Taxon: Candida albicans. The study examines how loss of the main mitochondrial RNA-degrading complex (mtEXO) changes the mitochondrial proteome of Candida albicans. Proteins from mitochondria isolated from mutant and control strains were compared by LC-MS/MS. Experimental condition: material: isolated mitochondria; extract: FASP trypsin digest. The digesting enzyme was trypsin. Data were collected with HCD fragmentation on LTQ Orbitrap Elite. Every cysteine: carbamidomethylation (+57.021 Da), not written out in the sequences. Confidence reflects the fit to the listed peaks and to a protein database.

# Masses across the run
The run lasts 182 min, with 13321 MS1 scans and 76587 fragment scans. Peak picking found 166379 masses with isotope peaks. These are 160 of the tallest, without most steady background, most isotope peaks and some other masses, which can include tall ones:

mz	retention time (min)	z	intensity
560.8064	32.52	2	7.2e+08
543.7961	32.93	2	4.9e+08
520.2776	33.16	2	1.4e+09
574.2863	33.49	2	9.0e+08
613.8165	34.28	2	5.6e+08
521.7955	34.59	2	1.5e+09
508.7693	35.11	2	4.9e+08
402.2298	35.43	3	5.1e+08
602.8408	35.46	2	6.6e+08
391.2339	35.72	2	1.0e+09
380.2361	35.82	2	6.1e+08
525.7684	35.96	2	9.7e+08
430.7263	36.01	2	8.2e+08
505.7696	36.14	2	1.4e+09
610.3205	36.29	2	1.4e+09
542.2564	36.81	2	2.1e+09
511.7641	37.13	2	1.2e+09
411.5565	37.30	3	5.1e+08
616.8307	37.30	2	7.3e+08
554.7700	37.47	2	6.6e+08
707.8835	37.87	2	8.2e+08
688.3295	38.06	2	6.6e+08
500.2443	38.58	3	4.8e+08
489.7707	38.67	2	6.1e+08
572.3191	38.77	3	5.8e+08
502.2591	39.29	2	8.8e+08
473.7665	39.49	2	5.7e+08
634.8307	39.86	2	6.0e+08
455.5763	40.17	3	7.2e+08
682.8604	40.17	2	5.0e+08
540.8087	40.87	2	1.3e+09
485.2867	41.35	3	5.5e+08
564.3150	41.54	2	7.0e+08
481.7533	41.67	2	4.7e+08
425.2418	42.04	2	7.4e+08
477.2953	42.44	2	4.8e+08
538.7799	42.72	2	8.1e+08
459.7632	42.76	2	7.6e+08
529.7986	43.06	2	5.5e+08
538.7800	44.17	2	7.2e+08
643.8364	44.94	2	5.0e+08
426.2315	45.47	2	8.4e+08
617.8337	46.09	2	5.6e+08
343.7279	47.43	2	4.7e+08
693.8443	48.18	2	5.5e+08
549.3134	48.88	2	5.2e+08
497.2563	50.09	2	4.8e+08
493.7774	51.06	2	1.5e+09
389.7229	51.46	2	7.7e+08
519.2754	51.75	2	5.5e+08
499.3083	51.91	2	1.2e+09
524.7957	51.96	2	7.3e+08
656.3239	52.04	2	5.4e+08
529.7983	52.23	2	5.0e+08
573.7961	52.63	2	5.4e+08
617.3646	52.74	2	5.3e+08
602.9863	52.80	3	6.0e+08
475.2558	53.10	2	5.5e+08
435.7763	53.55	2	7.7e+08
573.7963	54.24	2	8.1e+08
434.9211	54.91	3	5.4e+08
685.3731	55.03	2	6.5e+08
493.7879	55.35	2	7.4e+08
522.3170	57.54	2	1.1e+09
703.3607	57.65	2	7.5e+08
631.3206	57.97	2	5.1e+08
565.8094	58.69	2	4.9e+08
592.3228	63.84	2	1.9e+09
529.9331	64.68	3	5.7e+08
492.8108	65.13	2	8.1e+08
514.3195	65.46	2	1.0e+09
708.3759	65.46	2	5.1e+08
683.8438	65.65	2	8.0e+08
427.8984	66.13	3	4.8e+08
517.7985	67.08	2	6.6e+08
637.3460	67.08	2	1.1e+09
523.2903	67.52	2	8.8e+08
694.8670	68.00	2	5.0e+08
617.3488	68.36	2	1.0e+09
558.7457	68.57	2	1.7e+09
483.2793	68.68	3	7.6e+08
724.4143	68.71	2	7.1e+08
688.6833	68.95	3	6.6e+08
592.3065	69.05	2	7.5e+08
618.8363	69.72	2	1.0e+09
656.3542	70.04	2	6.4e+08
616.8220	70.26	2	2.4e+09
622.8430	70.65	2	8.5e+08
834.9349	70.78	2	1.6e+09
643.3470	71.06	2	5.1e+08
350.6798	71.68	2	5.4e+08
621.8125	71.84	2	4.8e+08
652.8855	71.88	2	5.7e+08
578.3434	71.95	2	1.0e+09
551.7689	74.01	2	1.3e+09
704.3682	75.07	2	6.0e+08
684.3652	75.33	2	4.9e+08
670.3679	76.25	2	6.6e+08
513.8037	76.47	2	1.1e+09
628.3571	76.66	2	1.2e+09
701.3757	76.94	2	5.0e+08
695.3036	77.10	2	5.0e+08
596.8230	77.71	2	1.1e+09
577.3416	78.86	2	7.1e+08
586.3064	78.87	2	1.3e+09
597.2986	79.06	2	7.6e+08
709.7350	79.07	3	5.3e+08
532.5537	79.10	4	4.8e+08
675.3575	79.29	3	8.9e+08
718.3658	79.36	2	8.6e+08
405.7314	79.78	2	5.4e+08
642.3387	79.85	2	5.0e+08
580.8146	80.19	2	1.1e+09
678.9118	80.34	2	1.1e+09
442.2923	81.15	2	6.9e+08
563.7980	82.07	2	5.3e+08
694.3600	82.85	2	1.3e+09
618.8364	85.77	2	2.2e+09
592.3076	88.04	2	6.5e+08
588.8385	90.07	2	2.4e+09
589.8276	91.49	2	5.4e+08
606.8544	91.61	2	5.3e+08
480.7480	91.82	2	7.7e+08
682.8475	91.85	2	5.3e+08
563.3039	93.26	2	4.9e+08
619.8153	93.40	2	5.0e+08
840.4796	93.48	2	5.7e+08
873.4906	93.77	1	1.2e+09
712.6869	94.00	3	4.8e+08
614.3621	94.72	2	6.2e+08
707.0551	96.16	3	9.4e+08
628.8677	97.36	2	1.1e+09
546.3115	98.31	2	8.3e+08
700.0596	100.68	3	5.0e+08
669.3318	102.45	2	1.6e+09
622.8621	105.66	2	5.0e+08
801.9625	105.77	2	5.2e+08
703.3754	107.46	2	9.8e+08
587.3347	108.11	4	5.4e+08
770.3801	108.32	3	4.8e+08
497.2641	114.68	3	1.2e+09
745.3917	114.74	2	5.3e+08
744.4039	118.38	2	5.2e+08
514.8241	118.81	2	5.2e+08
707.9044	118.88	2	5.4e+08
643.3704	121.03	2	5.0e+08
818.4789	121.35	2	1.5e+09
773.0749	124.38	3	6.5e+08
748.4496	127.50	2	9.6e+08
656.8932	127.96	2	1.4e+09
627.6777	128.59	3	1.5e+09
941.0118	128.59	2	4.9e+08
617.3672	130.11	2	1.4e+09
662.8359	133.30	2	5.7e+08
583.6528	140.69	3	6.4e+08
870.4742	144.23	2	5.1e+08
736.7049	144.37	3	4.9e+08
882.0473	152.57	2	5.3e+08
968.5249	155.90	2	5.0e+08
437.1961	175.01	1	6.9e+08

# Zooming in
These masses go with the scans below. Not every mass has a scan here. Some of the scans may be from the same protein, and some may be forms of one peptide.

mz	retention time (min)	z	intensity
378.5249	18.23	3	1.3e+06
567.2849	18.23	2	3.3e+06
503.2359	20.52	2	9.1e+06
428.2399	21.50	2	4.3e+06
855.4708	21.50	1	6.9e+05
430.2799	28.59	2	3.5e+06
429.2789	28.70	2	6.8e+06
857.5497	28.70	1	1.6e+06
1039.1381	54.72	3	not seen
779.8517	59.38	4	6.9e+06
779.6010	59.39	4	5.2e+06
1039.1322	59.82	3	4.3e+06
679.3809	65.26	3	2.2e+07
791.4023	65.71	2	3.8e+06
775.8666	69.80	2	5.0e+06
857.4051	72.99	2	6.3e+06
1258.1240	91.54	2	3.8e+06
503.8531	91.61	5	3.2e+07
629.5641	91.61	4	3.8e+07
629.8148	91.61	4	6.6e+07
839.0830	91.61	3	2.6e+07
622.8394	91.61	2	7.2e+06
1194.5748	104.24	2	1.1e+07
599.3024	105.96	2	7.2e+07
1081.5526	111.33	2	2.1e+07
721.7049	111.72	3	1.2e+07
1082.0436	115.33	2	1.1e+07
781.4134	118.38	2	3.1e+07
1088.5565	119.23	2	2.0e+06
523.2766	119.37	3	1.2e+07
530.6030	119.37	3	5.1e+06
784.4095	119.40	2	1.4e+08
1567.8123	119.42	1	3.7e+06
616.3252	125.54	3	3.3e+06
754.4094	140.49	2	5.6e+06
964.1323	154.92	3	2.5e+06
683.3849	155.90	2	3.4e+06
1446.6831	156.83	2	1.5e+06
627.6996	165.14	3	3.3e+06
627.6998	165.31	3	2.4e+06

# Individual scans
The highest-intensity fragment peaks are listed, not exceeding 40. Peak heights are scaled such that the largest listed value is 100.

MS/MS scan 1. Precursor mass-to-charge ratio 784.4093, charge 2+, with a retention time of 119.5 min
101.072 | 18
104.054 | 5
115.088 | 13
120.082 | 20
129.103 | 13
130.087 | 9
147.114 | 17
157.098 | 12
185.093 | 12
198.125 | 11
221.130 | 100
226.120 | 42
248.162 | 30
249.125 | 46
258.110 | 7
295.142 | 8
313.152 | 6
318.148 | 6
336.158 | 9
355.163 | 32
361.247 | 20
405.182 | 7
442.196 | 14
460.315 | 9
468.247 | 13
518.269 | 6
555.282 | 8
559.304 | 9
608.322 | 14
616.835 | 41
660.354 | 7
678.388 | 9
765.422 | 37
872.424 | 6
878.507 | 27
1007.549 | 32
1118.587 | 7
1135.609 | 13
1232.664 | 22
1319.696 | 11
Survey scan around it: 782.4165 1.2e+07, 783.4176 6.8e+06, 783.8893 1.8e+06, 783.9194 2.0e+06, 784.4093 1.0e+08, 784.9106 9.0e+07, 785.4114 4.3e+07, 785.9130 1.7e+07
Leading candidate: TFSPQEISSMVLTK - 99%
Source protein: Hsp70 chaperone Ssb (SSB1, Q5A397)
Interpreted peaks: 101.072 = immonium Q, 104.054 = immonium M, 120.082 = immonium F, 129.103 = y1-H2O, 130.087 = y1-NH3, 147.114 = y1, 157.098 = internal SP-CO, 185.093 = internal SP, 198.125 = internal PQ-CO, 221.130 = a2, 226.120 = internal PQ, 248.162 = y2, 249.125 = b2, 258.110 = internal QE, 295.142 = internal SPQ-H2O, 313.152 = internal SPQ, 318.148 = b3-H2O, 336.158 = b3, 355.163 = internal PQE, 361.247 = y3, 405.182 = internal SSMV, 442.196 = internal SPQE, 460.315 = y4, 468.247 = internal PQEI, 555.282 = internal PQEIS, 559.304 = y10-H2O 2+, 608.322 = y11-NH3 2+, 616.835 = y11 2+, 660.354 = y12 2+, 678.388 = y6, 765.422 = y7, 872.424 = b8-H2O, 878.507 = y8, 1007.549 = y9, 1118.587 = y10-NH3, 1135.609 = y10, 1232.664 = y11, 1319.696 = y12

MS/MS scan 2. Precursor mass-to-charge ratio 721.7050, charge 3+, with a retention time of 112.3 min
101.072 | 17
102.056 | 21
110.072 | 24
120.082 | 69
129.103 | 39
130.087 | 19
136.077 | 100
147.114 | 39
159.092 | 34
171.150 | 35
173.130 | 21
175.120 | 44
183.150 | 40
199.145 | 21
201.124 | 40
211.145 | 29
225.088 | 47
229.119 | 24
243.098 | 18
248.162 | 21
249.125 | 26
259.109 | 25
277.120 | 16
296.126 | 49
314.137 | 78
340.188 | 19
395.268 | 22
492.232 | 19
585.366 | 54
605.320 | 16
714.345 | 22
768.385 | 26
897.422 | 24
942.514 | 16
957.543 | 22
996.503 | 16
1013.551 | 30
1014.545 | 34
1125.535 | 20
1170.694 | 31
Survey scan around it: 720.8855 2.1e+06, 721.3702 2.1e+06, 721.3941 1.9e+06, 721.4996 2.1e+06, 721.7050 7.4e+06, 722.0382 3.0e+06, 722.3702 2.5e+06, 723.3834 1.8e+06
Leading candidate: VVESNGQPLIEVEYLDETK at M+1 - 99%
Source protein: Hsp70 chaperone Ssb (SSB1, Q5A397)
Interpreted peaks: 101.072 = immonium Q, 102.056 = immonium E, 129.103 = y1-H2O, 130.087 = y1-NH3, 136.077 = immonium Y, 147.114 = y1, 171.150 = a2, 199.145 = b2, 248.162 = y2, 492.232 = y4, 605.320 = y5, 714.345 = b7, 768.385 = y6, 897.422 = y7, 996.503 = y8, 1125.535 = y9

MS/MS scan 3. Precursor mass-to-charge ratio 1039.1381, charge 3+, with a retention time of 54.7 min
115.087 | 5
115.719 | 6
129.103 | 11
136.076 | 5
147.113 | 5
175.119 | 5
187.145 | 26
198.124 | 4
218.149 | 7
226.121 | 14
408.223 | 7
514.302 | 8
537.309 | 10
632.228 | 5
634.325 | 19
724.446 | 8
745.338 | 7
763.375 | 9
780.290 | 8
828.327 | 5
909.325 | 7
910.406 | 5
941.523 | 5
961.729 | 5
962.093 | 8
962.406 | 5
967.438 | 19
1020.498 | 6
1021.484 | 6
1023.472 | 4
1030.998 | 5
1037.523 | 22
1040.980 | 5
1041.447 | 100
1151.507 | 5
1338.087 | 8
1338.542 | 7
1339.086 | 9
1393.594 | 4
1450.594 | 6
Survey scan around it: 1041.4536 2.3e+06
Leading candidate: TIPQGDSDIDGNGHGTHCAGTIGSNDYGVAK at M+1 - 35% or TIPQGDSDIDGN[Deamidated]GHGTHCAGTIGSNDYGVAK - 20%
A deamidated peptide is hard to tell from a heavier isotope of the unmodified one.
Source protein: Proteinase B (CAALFM_C703860WA, A0A1D8PRH0), if the peptide is right
Interpreted peaks for the leading candidate: 129.103 = y1-H2O, 136.076 = immonium Y, 147.113 = y1, 187.145 = a2, 218.149 = y2, 537.309 = y5, 634.325 = y6-H2O, 910.406 = b9-NH3, 1338.087 = y27 2+, 1393.594 = y28-NH3 2+

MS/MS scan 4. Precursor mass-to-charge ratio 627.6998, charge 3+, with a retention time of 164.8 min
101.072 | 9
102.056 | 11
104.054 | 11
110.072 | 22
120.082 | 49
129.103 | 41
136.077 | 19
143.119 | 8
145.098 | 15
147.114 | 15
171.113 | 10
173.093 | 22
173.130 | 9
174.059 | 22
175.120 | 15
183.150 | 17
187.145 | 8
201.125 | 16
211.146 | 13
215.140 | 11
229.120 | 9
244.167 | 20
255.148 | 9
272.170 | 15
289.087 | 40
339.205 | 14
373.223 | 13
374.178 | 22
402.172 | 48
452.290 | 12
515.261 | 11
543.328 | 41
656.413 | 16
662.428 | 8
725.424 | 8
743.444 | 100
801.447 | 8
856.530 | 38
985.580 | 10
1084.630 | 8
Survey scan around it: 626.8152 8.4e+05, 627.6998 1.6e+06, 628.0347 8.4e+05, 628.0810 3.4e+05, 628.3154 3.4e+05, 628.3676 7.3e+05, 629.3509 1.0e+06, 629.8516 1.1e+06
Leading candidate: LPLQPLFDTIEELKPK - 90%
Source protein: Cys-Gly metallodipeptidase DUG1 (DUG1, Q5AKA5)
Interpreted peaks: 101.072 = immonium Q, 102.056 = immonium E, 120.082 = immonium F, 129.103 = y1-H2O, 147.114 = y1, 183.150 = a2, 211.146 = b2, 244.167 = y2, 339.205 = internal PLQ, 452.290 = b4, 662.428 = b6, 725.424 = y6-H2O

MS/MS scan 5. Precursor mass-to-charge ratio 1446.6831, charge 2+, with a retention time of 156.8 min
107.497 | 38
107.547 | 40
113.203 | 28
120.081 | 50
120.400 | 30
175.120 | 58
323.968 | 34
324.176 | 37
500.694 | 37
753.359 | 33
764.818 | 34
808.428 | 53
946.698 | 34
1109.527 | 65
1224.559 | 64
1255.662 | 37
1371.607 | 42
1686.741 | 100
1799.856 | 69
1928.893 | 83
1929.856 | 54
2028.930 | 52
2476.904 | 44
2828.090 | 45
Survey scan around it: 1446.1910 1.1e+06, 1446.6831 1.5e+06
Leading candidate: SLSSGTQ[Deamidated]TTVEIDSLFDGEDFSANITR at M+1 - 65% or SLSSGTQTTVEIDSLFDGEDFSANITR at M+2 - 20%
A deamidated peptide is hard to tell from a heavier isotope of the unmodified one.
Source protein: Hsp70 chaperone Ssb (SSB1, Q5A397)
Interpreted peaks for the leading candidate: 120.081 = immonium F, 175.120 = y1, 808.428 = y7, 1109.527 = y10, 1224.559 = y11, 1371.607 = y12, 1686.741 = y15, 1799.856 = y16, 1928.893 = y17

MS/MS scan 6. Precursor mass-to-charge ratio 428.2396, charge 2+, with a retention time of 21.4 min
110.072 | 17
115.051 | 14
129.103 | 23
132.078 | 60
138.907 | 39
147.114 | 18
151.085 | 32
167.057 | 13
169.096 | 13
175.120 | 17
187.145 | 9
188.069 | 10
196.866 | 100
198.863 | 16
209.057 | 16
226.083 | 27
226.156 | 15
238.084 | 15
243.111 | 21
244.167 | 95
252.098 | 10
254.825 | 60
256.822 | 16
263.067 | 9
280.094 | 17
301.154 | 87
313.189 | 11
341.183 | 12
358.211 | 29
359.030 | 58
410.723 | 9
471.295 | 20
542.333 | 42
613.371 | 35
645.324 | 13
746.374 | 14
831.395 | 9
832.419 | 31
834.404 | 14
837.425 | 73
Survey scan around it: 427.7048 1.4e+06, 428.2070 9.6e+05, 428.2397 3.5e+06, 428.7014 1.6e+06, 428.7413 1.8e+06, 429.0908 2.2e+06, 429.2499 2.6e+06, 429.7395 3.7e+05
Leading candidate: NQAALNPK - 99%
Source protein: Hsp70 chaperone Ssb (SSB1, Q5A397)
Interpreted peaks: 129.103 = y1-H2O, 147.114 = y1, 226.083 = b2-NH3, 226.156 = y2-H2O, 243.111 = b2, 244.167 = y2, 341.183 = y3-NH3, 358.211 = y3, 471.295 = y4, 542.333 = y5, 613.371 = y6

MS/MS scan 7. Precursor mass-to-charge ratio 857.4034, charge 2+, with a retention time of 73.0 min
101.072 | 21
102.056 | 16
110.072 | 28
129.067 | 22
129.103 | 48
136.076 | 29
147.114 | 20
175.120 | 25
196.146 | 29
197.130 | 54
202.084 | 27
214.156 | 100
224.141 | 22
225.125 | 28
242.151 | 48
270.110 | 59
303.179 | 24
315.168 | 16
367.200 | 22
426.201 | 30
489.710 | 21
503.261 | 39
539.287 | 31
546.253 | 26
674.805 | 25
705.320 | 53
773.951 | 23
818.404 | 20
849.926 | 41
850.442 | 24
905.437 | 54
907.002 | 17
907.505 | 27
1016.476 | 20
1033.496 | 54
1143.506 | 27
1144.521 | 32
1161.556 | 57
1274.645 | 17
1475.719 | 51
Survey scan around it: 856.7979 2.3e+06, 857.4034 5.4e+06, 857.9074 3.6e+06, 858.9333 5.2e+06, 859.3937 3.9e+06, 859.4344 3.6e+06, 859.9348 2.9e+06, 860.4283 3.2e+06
Leading candidate: QLESLCNTCLQGYK - 90%
Source protein: Protein phosphatase regulator (CAALFM_CR02390WA, A0A1D8PS72)
Interpreted peaks: 101.072 = a1, 102.056 = immonium E, 129.103 = y1-H2O, 136.076 = immonium Y, 147.114 = y1, 214.156 = a2, 224.141 = b2-H2O, 225.125 = b2-NH3, 242.151 = b2, 367.200 = y3, 426.201 = y7-H2O 2+, 1143.506 = y9

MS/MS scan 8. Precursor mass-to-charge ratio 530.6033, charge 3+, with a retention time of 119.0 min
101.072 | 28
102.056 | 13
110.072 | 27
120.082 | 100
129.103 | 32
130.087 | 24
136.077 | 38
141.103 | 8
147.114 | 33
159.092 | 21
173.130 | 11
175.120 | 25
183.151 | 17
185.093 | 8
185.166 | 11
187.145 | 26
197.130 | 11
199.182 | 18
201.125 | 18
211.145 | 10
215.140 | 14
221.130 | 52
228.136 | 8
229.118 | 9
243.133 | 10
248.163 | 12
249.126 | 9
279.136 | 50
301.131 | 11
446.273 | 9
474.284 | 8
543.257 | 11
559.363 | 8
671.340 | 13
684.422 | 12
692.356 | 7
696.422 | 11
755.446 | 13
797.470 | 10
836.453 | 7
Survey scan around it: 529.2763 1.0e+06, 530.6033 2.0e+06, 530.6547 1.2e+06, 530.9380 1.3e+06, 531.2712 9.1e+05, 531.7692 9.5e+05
Leading candidate: TFSPQEISSMVLTK + a sodium ion in place of a proton (+21.982 Da) (site open) - 40%
Source protein: Hsp70 chaperone Ssb (SSB1, Q5A397), if the peptide is right
Interpreted peaks: 101.072 = immonium Q, 120.082 = immonium F, 129.103 = y1-H2O, 130.087 = y1-NH3, 147.114 = y1, 221.130 = a2, 248.163 = y2, 249.126 = b2, 543.257 = b5-H2O, 671.340 = y12 2+

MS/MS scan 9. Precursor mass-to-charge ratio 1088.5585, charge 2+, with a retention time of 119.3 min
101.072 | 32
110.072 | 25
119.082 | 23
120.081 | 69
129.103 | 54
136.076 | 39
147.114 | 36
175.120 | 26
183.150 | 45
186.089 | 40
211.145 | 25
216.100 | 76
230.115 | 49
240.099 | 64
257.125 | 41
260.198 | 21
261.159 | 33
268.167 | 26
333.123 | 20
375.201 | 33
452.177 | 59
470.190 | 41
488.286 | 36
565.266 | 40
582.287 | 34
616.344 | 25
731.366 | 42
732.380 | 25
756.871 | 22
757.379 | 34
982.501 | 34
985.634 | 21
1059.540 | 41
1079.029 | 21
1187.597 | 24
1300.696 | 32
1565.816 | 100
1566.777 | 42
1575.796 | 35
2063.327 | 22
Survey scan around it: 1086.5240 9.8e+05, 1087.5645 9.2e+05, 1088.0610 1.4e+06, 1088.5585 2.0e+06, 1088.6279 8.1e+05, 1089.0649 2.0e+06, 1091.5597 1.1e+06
Leading candidate: QQETLFQLQSQIDQLNNK at M+1 - 99%
Source protein: SUN domain-containing protein (CAALFM_C402400CA, Q5AF43)
Interpreted peaks: 101.072 = a1, 120.081 = immonium F, 129.103 = y1-H2O, 147.114 = y1, 216.100 = internal QS, 240.099 = b2-NH3, 257.125 = b2, 261.159 = y2, 375.201 = y3, 470.190 = b4-NH3, 488.286 = y4, 582.287 = b5-H2O, 616.344 = y5, 731.366 = y6, 1059.540 = y9, 1187.597 = y10, 1300.696 = y11, 1575.796 = y13

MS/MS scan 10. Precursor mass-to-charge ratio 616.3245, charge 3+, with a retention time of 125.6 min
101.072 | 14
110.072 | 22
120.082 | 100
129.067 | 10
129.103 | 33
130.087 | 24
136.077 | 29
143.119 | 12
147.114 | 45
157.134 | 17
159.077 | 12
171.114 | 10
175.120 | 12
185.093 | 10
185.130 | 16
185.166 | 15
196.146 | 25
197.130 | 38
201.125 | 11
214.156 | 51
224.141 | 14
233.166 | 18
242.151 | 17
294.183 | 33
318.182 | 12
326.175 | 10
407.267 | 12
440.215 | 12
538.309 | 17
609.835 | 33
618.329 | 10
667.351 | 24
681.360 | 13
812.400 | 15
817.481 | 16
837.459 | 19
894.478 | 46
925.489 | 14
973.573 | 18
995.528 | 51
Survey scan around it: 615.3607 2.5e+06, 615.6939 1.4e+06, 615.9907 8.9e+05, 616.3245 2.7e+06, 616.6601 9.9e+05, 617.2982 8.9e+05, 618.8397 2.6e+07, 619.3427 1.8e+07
Leading candidate: FPSLSLHGIEGAFSGAGAK at M+1 - 35%
Source protein: Cys-Gly metallodipeptidase DUG1 (DUG1, Q5AKA5), if the peptide is right
Interpreted peaks: 110.072 = immonium H, 120.082 = immonium F, 129.103 = y1-H2O, 130.087 = y1-NH3, 147.114 = y1, 201.125 = y2-NH3

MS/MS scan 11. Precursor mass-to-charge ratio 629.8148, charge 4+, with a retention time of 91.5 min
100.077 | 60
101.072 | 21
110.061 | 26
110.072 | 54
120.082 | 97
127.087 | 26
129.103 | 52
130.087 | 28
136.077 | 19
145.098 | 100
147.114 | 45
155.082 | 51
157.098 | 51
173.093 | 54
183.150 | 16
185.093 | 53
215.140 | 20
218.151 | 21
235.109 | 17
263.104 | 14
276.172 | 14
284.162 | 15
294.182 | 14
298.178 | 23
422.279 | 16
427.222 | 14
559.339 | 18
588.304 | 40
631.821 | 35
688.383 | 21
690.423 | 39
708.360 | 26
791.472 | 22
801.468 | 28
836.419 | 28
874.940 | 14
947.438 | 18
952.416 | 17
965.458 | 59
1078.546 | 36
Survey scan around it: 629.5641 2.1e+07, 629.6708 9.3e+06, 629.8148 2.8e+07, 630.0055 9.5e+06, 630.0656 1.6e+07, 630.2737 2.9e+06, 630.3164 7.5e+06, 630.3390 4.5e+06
Leading candidate: ATAGDTHLGGQDFDTNLLEHFKK at M+1 - 90%
Source protein: Hsp70 chaperone Ssb (SSB1, Q5A397)
Interpreted peaks: 101.072 = immonium Q, 110.072 = immonium H, 120.082 = immonium F, 129.103 = y1-H2O, 130.087 = y1-NH3, 145.098 = a2, 147.114 = y1, 155.082 = b2-H2O, 173.093 = b2, 422.279 = y3, 559.339 = y4, 688.383 = y5, 801.468 = y6, 874.940 = y15 2+

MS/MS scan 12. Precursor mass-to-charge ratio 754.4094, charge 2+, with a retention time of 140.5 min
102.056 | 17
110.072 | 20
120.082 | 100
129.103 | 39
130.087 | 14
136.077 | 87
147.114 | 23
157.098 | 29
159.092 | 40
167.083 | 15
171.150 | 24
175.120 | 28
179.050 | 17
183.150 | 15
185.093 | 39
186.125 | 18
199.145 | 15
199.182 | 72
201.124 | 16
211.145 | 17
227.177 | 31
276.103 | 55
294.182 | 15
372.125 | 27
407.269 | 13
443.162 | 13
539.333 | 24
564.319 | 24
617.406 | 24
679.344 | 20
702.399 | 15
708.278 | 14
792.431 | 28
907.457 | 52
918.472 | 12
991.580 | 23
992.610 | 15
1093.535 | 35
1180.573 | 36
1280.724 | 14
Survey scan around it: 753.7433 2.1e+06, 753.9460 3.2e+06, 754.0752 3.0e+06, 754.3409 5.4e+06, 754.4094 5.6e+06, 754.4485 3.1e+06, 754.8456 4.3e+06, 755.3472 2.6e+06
Leading candidate: unassigned

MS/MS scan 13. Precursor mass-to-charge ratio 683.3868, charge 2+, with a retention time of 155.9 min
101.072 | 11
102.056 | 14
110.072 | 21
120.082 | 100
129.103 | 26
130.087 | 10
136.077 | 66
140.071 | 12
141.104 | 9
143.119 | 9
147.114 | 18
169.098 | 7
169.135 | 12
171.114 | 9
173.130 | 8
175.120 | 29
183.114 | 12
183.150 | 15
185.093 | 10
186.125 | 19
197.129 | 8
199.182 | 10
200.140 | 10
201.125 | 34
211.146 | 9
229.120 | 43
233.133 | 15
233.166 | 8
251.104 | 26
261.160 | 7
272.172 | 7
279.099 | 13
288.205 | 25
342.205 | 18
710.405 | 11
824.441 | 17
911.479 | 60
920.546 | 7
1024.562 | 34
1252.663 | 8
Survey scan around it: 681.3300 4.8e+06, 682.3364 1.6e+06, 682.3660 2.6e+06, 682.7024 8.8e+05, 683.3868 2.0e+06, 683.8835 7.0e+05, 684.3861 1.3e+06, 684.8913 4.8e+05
Leading candidate: LDILSNFQLFR - 99%
Source protein: Protein phosphatase regulator (CAALFM_CR02390WA, A0A1D8PS72)
Interpreted peaks: 101.072 = immonium Q, 120.082 = immonium F, 175.120 = y1, 201.125 = a2, 229.120 = b2, 233.166 = internal LF-CO, 261.160 = internal LF, 342.205 = b3, 710.405 = y5, 824.441 = y6, 911.479 = y7, 1024.562 = y8, 1252.663 = y10

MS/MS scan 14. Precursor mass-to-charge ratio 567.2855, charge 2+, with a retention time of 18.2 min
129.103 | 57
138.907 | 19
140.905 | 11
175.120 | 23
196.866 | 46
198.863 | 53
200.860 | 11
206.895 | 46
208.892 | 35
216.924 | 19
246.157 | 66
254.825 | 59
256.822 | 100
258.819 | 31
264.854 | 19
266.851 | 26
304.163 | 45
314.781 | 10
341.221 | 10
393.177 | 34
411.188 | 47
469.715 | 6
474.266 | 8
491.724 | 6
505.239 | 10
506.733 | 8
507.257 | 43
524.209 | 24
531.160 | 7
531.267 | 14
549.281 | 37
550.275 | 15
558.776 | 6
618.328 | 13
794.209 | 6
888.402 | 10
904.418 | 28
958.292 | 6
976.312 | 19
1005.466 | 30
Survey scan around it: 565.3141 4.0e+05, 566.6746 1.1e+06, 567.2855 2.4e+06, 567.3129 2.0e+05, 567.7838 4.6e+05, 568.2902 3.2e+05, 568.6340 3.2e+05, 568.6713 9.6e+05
Leading candidate: KTGNDISGDAR - 99%
Source protein: Hsp70 chaperone Ssb (SSB1, Q5A397)
Interpreted peaks: 175.120 = y1, 246.157 = y2, 505.239 = y5, 558.776 = precursor-NH3 2+, 618.328 = y6, 904.418 = y9, 1005.466 = y10

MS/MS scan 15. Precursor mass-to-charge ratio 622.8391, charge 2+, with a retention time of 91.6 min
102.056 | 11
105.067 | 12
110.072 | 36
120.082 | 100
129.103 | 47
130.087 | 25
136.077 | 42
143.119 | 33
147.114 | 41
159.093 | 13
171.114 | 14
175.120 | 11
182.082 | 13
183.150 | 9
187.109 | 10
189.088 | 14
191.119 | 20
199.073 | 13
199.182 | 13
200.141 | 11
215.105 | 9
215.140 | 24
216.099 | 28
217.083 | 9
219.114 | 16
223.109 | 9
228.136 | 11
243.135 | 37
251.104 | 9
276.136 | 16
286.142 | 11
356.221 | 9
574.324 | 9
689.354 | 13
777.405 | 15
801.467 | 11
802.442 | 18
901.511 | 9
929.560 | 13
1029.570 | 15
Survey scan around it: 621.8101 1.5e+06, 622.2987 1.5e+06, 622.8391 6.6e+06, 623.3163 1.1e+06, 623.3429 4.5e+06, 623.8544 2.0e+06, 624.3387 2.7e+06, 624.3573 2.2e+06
Leading candidate: DTNLLEHFKK - 35%
Source protein: Hsp70 chaperone Ssb (SSB1, Q5A397), if the peptide is right
Interpreted peaks: 102.056 = immonium E, 110.072 = immonium H, 120.082 = immonium F, 129.103 = y1-H2O, 130.087 = y1-NH3, 147.114 = y1, 189.088 = a2, 199.073 = b2-H2O, 217.083 = b2, 356.221 = internal LLE, 801.467 = y6

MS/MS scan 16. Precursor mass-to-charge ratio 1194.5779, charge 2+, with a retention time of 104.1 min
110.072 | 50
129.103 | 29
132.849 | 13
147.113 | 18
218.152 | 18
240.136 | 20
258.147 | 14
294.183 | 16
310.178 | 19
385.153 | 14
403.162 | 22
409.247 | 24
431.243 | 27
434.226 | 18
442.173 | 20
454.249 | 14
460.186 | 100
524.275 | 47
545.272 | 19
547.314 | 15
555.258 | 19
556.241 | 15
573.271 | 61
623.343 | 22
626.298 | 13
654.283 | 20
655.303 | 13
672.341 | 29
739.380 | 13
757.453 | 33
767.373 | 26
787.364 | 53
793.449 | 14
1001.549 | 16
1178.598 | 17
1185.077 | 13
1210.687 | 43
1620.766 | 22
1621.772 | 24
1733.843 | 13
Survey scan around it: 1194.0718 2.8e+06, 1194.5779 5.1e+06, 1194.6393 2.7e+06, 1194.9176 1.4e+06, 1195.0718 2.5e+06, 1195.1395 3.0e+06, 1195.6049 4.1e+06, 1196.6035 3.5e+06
Leading candidate: ATAGDTHLGGQDFDTNLLEHFK at M+1 - 90%
Source protein: Hsp70 chaperone Ssb (SSB1, Q5A397)
Interpreted peaks: 110.072 = immonium H, 129.103 = y1-H2O, 147.113 = y1, 294.183 = y2, 431.243 = y3, 654.283 = b7, 739.380 = a8, 767.373 = b8, 1001.549 = y8, 1185.077 = precursor-H2O 2+, 1620.766 = y14, 1621.772 = y14 iso1, 1733.843 = y15

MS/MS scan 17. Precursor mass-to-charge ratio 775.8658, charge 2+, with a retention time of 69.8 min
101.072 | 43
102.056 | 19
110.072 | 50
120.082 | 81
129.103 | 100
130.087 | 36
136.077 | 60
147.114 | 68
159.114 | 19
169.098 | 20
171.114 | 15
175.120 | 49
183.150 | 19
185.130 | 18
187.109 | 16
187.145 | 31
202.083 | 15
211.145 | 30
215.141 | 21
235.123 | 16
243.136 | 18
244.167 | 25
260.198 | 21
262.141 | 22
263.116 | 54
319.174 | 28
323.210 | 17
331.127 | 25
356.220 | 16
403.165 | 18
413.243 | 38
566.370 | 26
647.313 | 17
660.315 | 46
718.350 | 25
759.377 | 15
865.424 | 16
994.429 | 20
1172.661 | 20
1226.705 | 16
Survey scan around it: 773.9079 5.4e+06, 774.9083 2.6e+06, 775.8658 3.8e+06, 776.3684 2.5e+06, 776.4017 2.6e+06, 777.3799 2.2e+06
Leading candidate: SDQLLHEESMSFK - 40%
Source protein: Protein phosphatase regulator (CAALFM_CR02390WA, A0A1D8PS72), if the peptide is right
Interpreted peaks: 101.072 = immonium Q, 102.056 = immonium E, 110.072 = immonium H, 120.082 = immonium F, 129.103 = y1-H2O, 130.087 = y1-NH3, 147.114 = y1, 331.127 = b3, 994.429 = y8

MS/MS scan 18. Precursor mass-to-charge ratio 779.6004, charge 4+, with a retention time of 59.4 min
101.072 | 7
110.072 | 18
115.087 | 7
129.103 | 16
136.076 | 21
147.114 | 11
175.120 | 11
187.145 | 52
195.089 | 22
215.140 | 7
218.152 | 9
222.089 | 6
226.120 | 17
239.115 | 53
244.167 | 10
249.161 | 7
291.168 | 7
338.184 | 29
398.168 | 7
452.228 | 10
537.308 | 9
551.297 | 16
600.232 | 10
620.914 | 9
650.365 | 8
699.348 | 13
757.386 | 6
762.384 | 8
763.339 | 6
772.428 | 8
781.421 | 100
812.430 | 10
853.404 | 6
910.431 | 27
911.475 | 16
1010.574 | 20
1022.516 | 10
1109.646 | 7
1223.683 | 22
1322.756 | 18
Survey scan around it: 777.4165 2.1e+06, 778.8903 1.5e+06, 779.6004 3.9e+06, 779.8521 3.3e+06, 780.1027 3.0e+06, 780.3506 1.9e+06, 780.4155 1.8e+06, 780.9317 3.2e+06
Leading candidate: TIPQGDSDIDGN[Deamidated]GHGTHCAGTIGSNDYGVAK - 40%
Source protein: Proteinase B (CAALFM_C703860WA, A0A1D8PRH0), if the peptide is right
Interpreted peaks: 101.072 = immonium Q, 110.072 = immonium H, 129.103 = y1-H2O, 136.076 = immonium Y, 147.114 = y1, 187.145 = a2, 215.140 = b2, 218.152 = y2, 398.168 = internal PQGD, 537.308 = y5, 600.232 = internal PQGDSD, 853.404 = y8, 910.431 = y9

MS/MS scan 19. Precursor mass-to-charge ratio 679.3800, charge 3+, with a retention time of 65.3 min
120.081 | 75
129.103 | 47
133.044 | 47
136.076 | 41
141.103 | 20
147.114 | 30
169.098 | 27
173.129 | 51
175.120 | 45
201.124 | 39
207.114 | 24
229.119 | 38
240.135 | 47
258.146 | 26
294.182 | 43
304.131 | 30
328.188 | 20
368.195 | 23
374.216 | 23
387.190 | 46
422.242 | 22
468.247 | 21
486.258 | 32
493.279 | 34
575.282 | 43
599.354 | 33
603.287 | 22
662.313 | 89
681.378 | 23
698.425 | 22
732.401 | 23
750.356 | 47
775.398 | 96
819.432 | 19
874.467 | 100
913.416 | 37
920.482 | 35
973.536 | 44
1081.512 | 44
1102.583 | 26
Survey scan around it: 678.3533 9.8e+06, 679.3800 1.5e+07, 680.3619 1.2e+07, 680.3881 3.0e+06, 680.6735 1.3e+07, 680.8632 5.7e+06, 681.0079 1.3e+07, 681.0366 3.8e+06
Leading candidate: KVEKAVVTVPAYFNDAQR at M+1 - 90%
Source protein: Hsp70 chaperone Ssb (SSB1, Q5A397)
Interpreted peaks: 120.081 = immonium F, 136.076 = immonium Y, 175.120 = y1, 374.216 = y3, 603.287 = y5, 750.356 = y6, 913.416 = y7, 1081.512 = y9

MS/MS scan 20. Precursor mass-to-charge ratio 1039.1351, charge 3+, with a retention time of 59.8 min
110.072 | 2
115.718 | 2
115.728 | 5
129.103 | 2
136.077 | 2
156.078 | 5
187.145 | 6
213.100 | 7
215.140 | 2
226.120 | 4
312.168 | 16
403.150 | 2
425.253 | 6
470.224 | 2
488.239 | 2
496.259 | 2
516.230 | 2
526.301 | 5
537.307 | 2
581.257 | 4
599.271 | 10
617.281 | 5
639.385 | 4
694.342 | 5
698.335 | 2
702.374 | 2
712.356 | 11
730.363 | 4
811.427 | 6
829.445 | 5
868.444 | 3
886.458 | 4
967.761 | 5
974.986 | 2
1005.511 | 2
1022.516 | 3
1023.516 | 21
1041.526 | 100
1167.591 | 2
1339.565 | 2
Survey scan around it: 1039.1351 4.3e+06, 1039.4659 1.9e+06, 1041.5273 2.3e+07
Leading candidate: TIPQGDSDIDGN[Deamidated]GHGTHCAGTIGSNDYGVAK - 30% or TIPQGDSDIDGNGHGTHCAGTIGSNDYGVAK at M+1 - 15%
A deamidated peptide is hard to tell from a heavier isotope of the unmodified one.
Source protein: Proteinase B (CAALFM_C703860WA, A0A1D8PRH0), if the peptide is right
Interpreted peaks for the leading candidate: 110.072 = immonium H, 129.103 = y1-H2O, 136.077 = immonium Y, 187.145 = a2, 215.140 = b2, 537.307 = y5, 1005.511 = y10-H2O, 1023.516 = y10

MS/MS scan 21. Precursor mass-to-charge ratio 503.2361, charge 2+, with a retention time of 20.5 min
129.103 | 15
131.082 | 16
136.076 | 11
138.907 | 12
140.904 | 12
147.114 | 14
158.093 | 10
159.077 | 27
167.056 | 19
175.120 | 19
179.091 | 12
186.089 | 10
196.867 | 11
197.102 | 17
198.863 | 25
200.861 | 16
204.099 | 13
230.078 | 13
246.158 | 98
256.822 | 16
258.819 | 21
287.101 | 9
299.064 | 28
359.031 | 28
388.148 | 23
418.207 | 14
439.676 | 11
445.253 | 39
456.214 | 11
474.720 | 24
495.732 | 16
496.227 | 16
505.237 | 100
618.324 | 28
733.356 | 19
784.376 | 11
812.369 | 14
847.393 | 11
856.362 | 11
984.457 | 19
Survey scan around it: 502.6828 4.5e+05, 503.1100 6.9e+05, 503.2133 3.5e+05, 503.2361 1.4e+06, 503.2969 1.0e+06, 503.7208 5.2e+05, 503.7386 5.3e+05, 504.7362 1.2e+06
Against scan 14, the neutral mass is about 128.10 Da lighter. The peaks in common include scan 14's y1, y2, y5 and y6.
Leading candidate: TGNDISGDAR - 99%
Source protein: Hsp70 chaperone Ssb (SSB1, Q5A397)
Interpreted peaks: 131.082 = a2, 158.093 = y1-NH3, 159.077 = b2, 175.120 = y1, 230.078 = internal ND, 246.158 = y2, 287.101 = internal GND, 388.148 = b4, 418.207 = y4, 505.237 = y5, 618.324 = y6, 733.356 = y7, 847.393 = y8

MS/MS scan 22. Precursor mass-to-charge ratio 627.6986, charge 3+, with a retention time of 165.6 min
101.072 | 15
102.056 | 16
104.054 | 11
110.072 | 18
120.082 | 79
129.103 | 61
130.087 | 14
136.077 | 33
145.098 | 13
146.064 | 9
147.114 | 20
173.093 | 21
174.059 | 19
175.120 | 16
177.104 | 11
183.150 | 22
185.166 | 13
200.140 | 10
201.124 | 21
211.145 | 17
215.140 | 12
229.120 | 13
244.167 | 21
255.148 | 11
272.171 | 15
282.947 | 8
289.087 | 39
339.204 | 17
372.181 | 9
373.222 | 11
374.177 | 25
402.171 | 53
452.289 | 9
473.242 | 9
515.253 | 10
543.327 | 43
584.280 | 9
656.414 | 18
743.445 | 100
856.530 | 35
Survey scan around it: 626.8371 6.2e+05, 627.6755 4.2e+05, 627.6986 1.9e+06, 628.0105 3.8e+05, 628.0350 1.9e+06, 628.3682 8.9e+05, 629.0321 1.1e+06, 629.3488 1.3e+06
The same precursor as scan 4. Recurring here: that scan's b2, b4, y1 and y2.
Leading candidate: LPLQPLFDTIEELKPK - 90%
Source protein: Cys-Gly metallodipeptidase DUG1 (DUG1, Q5AKA5)
Interpreted peaks: 101.072 = immonium Q, 102.056 = immonium E, 120.082 = immonium F, 129.103 = y1-H2O, 130.087 = y1-NH3, 147.114 = y1, 183.150 = a2, 211.145 = b2, 244.167 = y2, 339.204 = internal PLQ, 372.181 = internal IEE, 452.289 = b4, 473.242 = internal PLFD

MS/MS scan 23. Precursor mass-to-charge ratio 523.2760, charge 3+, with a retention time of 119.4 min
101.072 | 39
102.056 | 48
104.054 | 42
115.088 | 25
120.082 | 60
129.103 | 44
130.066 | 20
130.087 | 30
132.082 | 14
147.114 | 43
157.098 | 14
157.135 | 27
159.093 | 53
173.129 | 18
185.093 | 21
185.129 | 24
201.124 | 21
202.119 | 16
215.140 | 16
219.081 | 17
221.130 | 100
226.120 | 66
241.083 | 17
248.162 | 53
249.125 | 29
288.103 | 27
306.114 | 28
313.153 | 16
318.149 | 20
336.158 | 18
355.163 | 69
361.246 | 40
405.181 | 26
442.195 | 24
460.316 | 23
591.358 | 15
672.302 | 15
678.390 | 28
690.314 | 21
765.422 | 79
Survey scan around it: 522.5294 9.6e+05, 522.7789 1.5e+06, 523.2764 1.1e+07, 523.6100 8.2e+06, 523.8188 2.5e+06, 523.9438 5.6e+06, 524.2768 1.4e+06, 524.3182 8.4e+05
The same neutral mass as scan 1, at another charge and at about the same time. Shared peaks include that scan's b2, b3, y1, y2, y3, y4, y6 and y7.
Leading candidate: TFSPQEISSMVLTK - 99%
Source protein: Hsp70 chaperone Ssb (SSB1, Q5A397)
Interpreted peaks: 101.072 = immonium Q, 102.056 = immonium E, 104.054 = immonium M, 120.082 = immonium F, 129.103 = y1-H2O, 130.087 = y1-NH3, 147.114 = y1, 157.098 = internal SP-CO, 173.129 = internal IS-CO, 185.093 = internal SP, 201.124 = internal IS, 215.140 = internal LT, 219.081 = internal SM, 221.130 = a2, 226.120 = internal PQ, 248.162 = y2, 249.125 = b2, 288.103 = internal SSM-H2O, 306.114 = internal SSM, 313.153 = internal SPQ, 318.149 = b3-H2O, 336.158 = b3, 355.163 = internal PQE, 361.246 = y3, 405.181 = internal SSMV, 442.195 = internal SPQE, 460.316 = y4, 591.358 = y5, 672.302 = b6-H2O, 678.390 = y6, 690.314 = b6, 765.422 = y7

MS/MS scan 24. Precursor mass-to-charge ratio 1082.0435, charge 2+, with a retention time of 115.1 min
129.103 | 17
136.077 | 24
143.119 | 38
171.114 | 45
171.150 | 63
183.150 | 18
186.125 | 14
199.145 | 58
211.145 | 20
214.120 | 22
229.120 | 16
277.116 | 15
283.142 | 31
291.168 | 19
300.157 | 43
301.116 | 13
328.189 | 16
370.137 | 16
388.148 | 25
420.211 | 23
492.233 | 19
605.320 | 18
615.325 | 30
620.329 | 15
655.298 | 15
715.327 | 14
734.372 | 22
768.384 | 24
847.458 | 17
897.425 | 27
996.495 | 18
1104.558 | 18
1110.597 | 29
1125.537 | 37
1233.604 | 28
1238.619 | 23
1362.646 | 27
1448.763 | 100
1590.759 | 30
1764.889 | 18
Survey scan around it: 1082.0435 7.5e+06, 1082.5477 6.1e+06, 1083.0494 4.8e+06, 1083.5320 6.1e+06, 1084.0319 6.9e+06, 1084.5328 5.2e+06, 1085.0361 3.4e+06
Leading candidate: VVESN[Deamidated]GQPLIEVEYLDETK - 95%
Source protein: Hsp70 chaperone Ssb (SSB1, Q5A397)
Interpreted peaks: 129.103 = y1-H2O, 136.077 = immonium Y, 171.150 = a2, 183.150 = internal PL-CO, 199.145 = b2, 211.145 = internal PL, 229.120 = internal VE, 283.142 = internal GQP, 301.116 = internal N[Deamidated]GQ, 328.189 = b3, 388.148 = internal SN[Deamidated]GQ, 492.233 = y4, 605.320 = y5, 715.327 = b7, 768.384 = y6, 897.425 = y7, 996.495 = y8, 1125.537 = y9, 1238.619 = y10, 1448.763 = y12

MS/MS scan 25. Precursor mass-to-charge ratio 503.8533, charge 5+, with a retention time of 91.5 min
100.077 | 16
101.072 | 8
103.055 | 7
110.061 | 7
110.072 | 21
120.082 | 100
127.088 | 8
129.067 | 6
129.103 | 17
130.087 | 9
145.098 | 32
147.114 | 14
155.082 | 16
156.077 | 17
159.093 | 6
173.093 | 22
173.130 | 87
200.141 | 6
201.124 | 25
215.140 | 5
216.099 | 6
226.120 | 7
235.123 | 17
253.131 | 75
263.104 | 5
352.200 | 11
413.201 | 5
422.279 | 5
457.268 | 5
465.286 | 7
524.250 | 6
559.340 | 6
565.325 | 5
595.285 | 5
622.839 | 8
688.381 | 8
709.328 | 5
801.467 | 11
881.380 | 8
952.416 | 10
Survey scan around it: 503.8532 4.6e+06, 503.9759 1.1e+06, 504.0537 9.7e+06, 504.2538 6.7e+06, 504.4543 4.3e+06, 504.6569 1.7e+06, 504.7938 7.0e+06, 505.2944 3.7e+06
Leading candidate: ATAGDTHLGGQDFDTNLLEHFKK - 90%
Source protein: Hsp70 chaperone Ssb (SSB1, Q5A397)
Interpreted peaks: 101.072 = immonium Q, 110.072 = immonium H, 120.082 = immonium F, 129.067 = internal AG, 129.103 = y1-H2O, 130.087 = y1-NH3, 145.098 = a2, 147.114 = y1, 155.082 = b2-H2O, 173.093 = b2, 216.099 = internal TN, 226.120 = b3-H2O, 263.104 = internal DF, 352.200 = internal THL, 422.279 = y3, 559.340 = y4, 565.325 = y9 2+, 622.839 = y10 2+, 688.381 = y5, 801.467 = y6

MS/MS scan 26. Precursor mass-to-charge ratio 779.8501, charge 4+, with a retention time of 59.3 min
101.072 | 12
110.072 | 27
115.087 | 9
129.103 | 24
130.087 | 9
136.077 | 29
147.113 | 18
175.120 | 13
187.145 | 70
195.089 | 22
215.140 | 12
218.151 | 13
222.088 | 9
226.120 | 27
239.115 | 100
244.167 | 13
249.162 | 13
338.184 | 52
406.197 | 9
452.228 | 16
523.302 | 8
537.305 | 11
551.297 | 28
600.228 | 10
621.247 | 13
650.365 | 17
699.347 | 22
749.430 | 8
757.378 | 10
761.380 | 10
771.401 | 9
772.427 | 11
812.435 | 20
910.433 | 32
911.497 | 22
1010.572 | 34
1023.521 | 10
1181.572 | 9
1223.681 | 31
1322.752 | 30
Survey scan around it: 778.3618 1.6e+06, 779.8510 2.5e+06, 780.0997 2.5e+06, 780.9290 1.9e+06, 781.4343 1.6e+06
Leading candidate: TIPQGDSDIDGN[Deamidated]GHGTHCAGTIGSNDYGVAK at M+1 - 55%
Source protein: Proteinase B (CAALFM_C703860WA, A0A1D8PRH0), if the peptide is right
Interpreted peaks: 101.072 = immonium Q, 110.072 = immonium H, 129.103 = y1-H2O, 130.087 = y1-NH3, 136.077 = immonium Y, 147.113 = y1, 187.145 = a2, 215.140 = b2, 218.151 = y2, 537.305 = y5, 600.228 = internal PQGDSD, 910.433 = y9, 1023.521 = y10

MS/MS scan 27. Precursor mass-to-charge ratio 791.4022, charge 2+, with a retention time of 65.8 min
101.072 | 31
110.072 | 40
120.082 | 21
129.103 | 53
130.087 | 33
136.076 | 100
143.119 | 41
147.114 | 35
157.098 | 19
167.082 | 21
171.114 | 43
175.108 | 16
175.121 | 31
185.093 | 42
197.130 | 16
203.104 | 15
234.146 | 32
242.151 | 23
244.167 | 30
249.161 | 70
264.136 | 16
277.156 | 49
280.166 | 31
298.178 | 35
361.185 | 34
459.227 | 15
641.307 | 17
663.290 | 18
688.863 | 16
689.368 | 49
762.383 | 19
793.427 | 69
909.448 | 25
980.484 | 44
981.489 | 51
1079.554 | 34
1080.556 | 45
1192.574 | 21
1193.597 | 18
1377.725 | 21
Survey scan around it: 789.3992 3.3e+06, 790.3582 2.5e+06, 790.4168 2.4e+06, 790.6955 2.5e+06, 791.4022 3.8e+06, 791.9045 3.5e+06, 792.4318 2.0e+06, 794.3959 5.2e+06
Leading candidate: IYLSNYQHLTDSK - 90%
Source protein: Protein phosphatase regulator (CAALFM_CR02390WA, A0A1D8PS72)
Interpreted peaks: 101.072 = immonium Q, 110.072 = immonium H, 129.103 = y1-H2O, 130.087 = y1-NH3, 136.076 = immonium Y, 147.114 = y1, 234.146 = y2, 249.161 = a2, 277.156 = b2, 1192.574 = y10

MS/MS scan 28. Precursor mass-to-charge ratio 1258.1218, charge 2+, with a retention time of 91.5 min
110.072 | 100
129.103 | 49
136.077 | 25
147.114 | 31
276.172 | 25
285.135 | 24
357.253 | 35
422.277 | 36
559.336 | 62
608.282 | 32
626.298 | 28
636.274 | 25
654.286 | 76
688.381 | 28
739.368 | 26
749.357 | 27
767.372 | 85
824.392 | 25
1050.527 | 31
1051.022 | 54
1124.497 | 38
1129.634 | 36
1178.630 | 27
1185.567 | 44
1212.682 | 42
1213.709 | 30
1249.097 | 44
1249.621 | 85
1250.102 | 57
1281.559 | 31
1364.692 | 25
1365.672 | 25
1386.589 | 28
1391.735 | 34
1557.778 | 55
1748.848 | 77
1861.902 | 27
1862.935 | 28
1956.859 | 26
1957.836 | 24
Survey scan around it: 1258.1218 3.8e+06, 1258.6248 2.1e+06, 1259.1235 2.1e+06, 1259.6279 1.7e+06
Same neutral mass as scan 25, at another charge and at about the same time. Recurring here: scan 25's y1, y3, y4 and y5.
Leading candidate: ATAGDTHLGGQDFDTNLLEHFKK - 99%
Source protein: Hsp70 chaperone Ssb (SSB1, Q5A397)
Interpreted peaks: 110.072 = immonium H, 129.103 = y1-H2O, 147.114 = y1, 276.172 = internal FK, 285.135 = internal HF, 422.277 = y3, 559.336 = y4, 636.274 = b13 2+, 654.286 = b7, 688.381 = y5, 749.357 = b8-H2O, 767.372 = b8, 824.392 = b9, 1050.527 = y18 2+, 1051.022 = y18 2+ iso1, 1124.497 = b12, 1129.634 = y9, 1249.097 = precursor-H2O 2+, 1249.621 = precursor-NH3 2+, 1386.589 = b14, 1391.735 = y11, 1748.848 = y15, 1956.859 = b19

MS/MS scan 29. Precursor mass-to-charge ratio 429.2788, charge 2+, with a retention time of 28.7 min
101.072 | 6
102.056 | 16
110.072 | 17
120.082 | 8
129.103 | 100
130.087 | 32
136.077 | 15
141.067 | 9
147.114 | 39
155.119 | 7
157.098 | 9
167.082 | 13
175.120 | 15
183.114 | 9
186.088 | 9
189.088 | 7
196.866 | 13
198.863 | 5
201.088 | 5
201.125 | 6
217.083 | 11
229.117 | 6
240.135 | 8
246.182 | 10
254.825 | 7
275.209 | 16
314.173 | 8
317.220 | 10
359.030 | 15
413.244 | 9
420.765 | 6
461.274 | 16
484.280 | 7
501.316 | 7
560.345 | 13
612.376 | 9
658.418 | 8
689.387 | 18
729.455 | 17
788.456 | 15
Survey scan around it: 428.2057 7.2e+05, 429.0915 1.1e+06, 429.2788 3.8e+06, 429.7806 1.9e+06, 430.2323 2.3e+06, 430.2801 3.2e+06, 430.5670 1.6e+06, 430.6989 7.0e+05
Leading candidate: KAEIVAVK - 99%
Source protein: Proteinase B (CAALFM_C703860WA, A0A1D8PRH0)
Interpreted peaks: 102.056 = immonium E, 129.103 = y1-H2O, 130.087 = y1-NH3, 147.114 = y1, 183.114 = b2-NH3, 246.182 = y2, 314.173 = internal AEI, 317.220 = y3, 413.244 = internal AEIV, 420.765 = precursor-NH3 2+, 612.376 = b6, 658.418 = y6, 729.455 = y7

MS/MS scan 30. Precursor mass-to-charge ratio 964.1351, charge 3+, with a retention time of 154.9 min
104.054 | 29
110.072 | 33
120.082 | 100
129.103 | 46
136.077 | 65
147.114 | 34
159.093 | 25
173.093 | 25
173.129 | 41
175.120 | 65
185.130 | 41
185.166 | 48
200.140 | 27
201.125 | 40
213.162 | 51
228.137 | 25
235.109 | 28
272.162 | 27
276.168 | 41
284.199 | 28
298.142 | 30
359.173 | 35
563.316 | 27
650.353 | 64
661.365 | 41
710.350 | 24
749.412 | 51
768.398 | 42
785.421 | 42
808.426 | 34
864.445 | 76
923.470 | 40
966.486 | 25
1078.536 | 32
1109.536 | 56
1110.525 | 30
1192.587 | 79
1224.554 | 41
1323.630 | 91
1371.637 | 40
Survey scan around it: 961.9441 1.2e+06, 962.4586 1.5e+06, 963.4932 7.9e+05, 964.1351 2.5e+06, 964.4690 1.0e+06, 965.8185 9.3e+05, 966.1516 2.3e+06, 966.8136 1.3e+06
Leading candidate: SLSSGTQTTVEIDSLFDGEDFSANITR - 90%
Source protein: Hsp70 chaperone Ssb (SSB1, Q5A397)
Interpreted peaks: 120.082 = immonium F, 173.129 = a2, 175.120 = y1, 201.125 = b2, 276.168 = y2, 661.365 = y6, 808.426 = y7, 923.470 = y8, 1109.536 = y10, 1224.554 = y11, 1371.637 = y12

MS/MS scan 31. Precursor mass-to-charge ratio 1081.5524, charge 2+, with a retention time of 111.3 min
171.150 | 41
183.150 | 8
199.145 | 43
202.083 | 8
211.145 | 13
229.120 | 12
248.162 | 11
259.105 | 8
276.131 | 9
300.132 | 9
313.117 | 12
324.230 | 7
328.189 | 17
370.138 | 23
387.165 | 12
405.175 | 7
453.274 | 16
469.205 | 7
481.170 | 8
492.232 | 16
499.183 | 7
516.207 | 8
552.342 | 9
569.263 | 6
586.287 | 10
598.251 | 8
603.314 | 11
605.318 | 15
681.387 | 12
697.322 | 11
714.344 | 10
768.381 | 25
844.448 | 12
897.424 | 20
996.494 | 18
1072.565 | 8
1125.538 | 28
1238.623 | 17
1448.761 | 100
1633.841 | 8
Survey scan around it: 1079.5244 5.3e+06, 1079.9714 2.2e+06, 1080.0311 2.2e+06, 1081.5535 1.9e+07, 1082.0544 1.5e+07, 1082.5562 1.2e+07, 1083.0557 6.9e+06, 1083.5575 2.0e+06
Compared with scan 24, the neutral mass is about 0.98 Da lighter. Recurring here: scan 24's y4, y5, y6, y7, y8, y9, y10 and y12. Moved by the same mass: that scan's b7 to 714.344.
Leading candidate: VVESNGQPLIEVEYLDETK - 99%
Source protein: Hsp70 chaperone Ssb (SSB1, Q5A397)
Interpreted peaks: 171.150 = a2, 183.150 = internal PL-CO, 199.145 = b2, 202.083 = internal SN, 211.145 = internal PL, 229.120 = internal VE, 248.162 = y2, 259.105 = internal SNG, 300.132 = internal NGQ, 324.230 = internal PLI, 328.189 = b3, 387.165 = internal SNGQ, 453.274 = internal PLIE, 492.232 = y4, 552.342 = internal PLIEV, 569.263 = b6-NH3, 586.287 = b6, 605.318 = y5, 681.387 = internal PLIEVE, 697.322 = b7-NH3, 714.344 = b7, 768.381 = y6, 897.424 = y7, 996.494 = y8, 1125.538 = y9, 1238.623 = y10, 1448.761 = y12, 1633.841 = y14

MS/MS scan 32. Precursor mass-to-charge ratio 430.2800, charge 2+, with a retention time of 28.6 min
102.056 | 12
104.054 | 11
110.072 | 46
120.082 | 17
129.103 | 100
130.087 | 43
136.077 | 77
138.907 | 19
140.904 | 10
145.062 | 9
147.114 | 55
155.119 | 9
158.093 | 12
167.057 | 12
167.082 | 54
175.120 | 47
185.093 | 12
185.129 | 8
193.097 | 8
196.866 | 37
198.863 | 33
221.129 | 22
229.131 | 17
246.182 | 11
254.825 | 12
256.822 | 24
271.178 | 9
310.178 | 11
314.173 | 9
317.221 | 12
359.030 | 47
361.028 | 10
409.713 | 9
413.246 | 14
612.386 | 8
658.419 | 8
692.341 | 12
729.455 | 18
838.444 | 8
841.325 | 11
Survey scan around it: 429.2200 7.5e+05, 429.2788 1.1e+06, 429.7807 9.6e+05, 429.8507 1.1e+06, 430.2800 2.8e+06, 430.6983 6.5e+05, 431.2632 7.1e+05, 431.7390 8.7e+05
Leading candidate: KAEIVAVK at M+2 - 99%
Source protein: Proteinase B (CAALFM_C703860WA, A0A1D8PRH0)
Interpreted peaks: 102.056 = immonium E, 129.103 = y1-H2O, 130.087 = y1-NH3, 147.114 = y1, 246.182 = y2, 317.221 = y3, 658.419 = y6, 729.455 = y7

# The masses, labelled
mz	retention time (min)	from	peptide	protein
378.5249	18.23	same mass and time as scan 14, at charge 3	KTGNDISGDAR	SSB1
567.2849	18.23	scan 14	KTGNDISGDAR	SSB1
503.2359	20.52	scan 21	TGNDISGDAR	SSB1
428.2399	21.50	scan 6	NQAALNPK	SSB1
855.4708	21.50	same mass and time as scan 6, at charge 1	NQAALNPK	SSB1
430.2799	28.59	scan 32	KAEIVAVK at M+2	Proteinase B (A0A1D8PRH0)
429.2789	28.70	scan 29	KAEIVAVK	Proteinase B (A0A1D8PRH0)
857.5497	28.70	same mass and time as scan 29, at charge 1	KAEIVAVK	Proteinase B (A0A1D8PRH0)
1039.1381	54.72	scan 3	TIPQGDSDIDGNGHGTHCAGTIGSNDYGVAK at M+1 (only a guess)	Proteinase B (A0A1D8PRH0), if the peptide is right
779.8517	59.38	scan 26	TIPQGDSDIDGN[Deamidated]GHGTHCAGTIGSNDYGVAK at M+1 (uncertain)	Proteinase B (A0A1D8PRH0), if the peptide is right
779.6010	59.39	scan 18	TIPQGDSDIDGN[Deamidated]GHGTHCAGTIGSNDYGVAK (only a guess)	Proteinase B (A0A1D8PRH0), if the peptide is right
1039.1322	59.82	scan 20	TIPQGDSDIDGN[Deamidated]GHGTHCAGTIGSNDYGVAK (only a guess)	Proteinase B (A0A1D8PRH0), if the peptide is right
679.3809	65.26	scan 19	KVEKAVVTVPAYFNDAQR at M+1	SSB1
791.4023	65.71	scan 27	IYLSNYQHLTDSK	Protein phosphatase regulator (A0A1D8PS72)
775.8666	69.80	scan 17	SDQLLHEESMSFK (only a guess)	Protein phosphatase regulator (A0A1D8PS72), if the peptide is right
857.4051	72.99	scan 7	QLESLCNTCLQGYK	Protein phosphatase regulator (A0A1D8PS72)
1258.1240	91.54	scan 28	ATAGDTHLGGQDFDTNLLEHFKK	SSB1
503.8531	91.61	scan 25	ATAGDTHLGGQDFDTNLLEHFKK	SSB1
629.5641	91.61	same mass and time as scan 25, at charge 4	ATAGDTHLGGQDFDTNLLEHFKK	SSB1
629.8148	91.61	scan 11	ATAGDTHLGGQDFDTNLLEHFKK at M+1	SSB1
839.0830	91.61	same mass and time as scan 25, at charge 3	ATAGDTHLGGQDFDTNLLEHFKK	SSB1
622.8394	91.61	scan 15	DTNLLEHFKK (only a guess)	SSB1, if the peptide is right
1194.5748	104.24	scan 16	ATAGDTHLGGQDFDTNLLEHFK at M+1	SSB1
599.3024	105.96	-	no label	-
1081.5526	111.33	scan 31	VVESNGQPLIEVEYLDETK	SSB1
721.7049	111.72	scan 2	VVESNGQPLIEVEYLDETK at M+1	SSB1
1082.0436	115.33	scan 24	VVESN[Deamidated]GQPLIEVEYLDETK	SSB1
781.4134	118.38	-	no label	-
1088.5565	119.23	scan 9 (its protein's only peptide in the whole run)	QQETLFQLQSQIDQLNNK at M+1	SUN domain-containing protein (Q5AF43) (rests on one peptide)
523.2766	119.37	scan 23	TFSPQEISSMVLTK	SSB1
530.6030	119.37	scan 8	TFSPQEISSMVLTK with a sodium ion in place of a proton (+21.982 Da) (unlocalised) (only a guess)	SSB1, if the peptide is right
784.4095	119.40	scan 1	TFSPQEISSMVLTK	SSB1
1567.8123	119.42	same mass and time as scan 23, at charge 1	TFSPQEISSMVLTK	SSB1
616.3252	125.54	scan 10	FPSLSLHGIEGAFSGAGAK at M+1 (only a guess)	DUG1, if the peptide is right
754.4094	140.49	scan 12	no label	-
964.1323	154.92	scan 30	SLSSGTQTTVEIDSLFDGEDFSANITR	SSB1
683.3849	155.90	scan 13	LDILSNFQLFR	Protein phosphatase regulator (A0A1D8PS72)
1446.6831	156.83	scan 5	SLSSGTQ[Deamidated]TTVEIDSLFDGEDFSANITR at M+1 (uncertain)	SSB1
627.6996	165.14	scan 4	LPLQPLFDTIEELKPK	DUG1
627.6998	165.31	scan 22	LPLQPLFDTIEELKPK	DUG1

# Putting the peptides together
- Scans 1, 2, 5, 6, 11, 14, 16, 19, 21, 23, 24, 25, 28, 30 and 31: 9 peptides of Hsp70 chaperone Ssb (SSB1, Q5A397). These scans cover residues 59-66, 96-128, 140-157, 224-246, 251-261 and 276-302 of its 613 residues. Scans 8 and 15 may belong here too.
- Scans 7, 13 and 27: 3 peptides of Protein phosphatase regulator (CAALFM_CR02390WA, A0A1D8PS72). These scans cover residues 109-119, 159-172 and 305-317 of its 889 residues. Scan 17 may belong here too.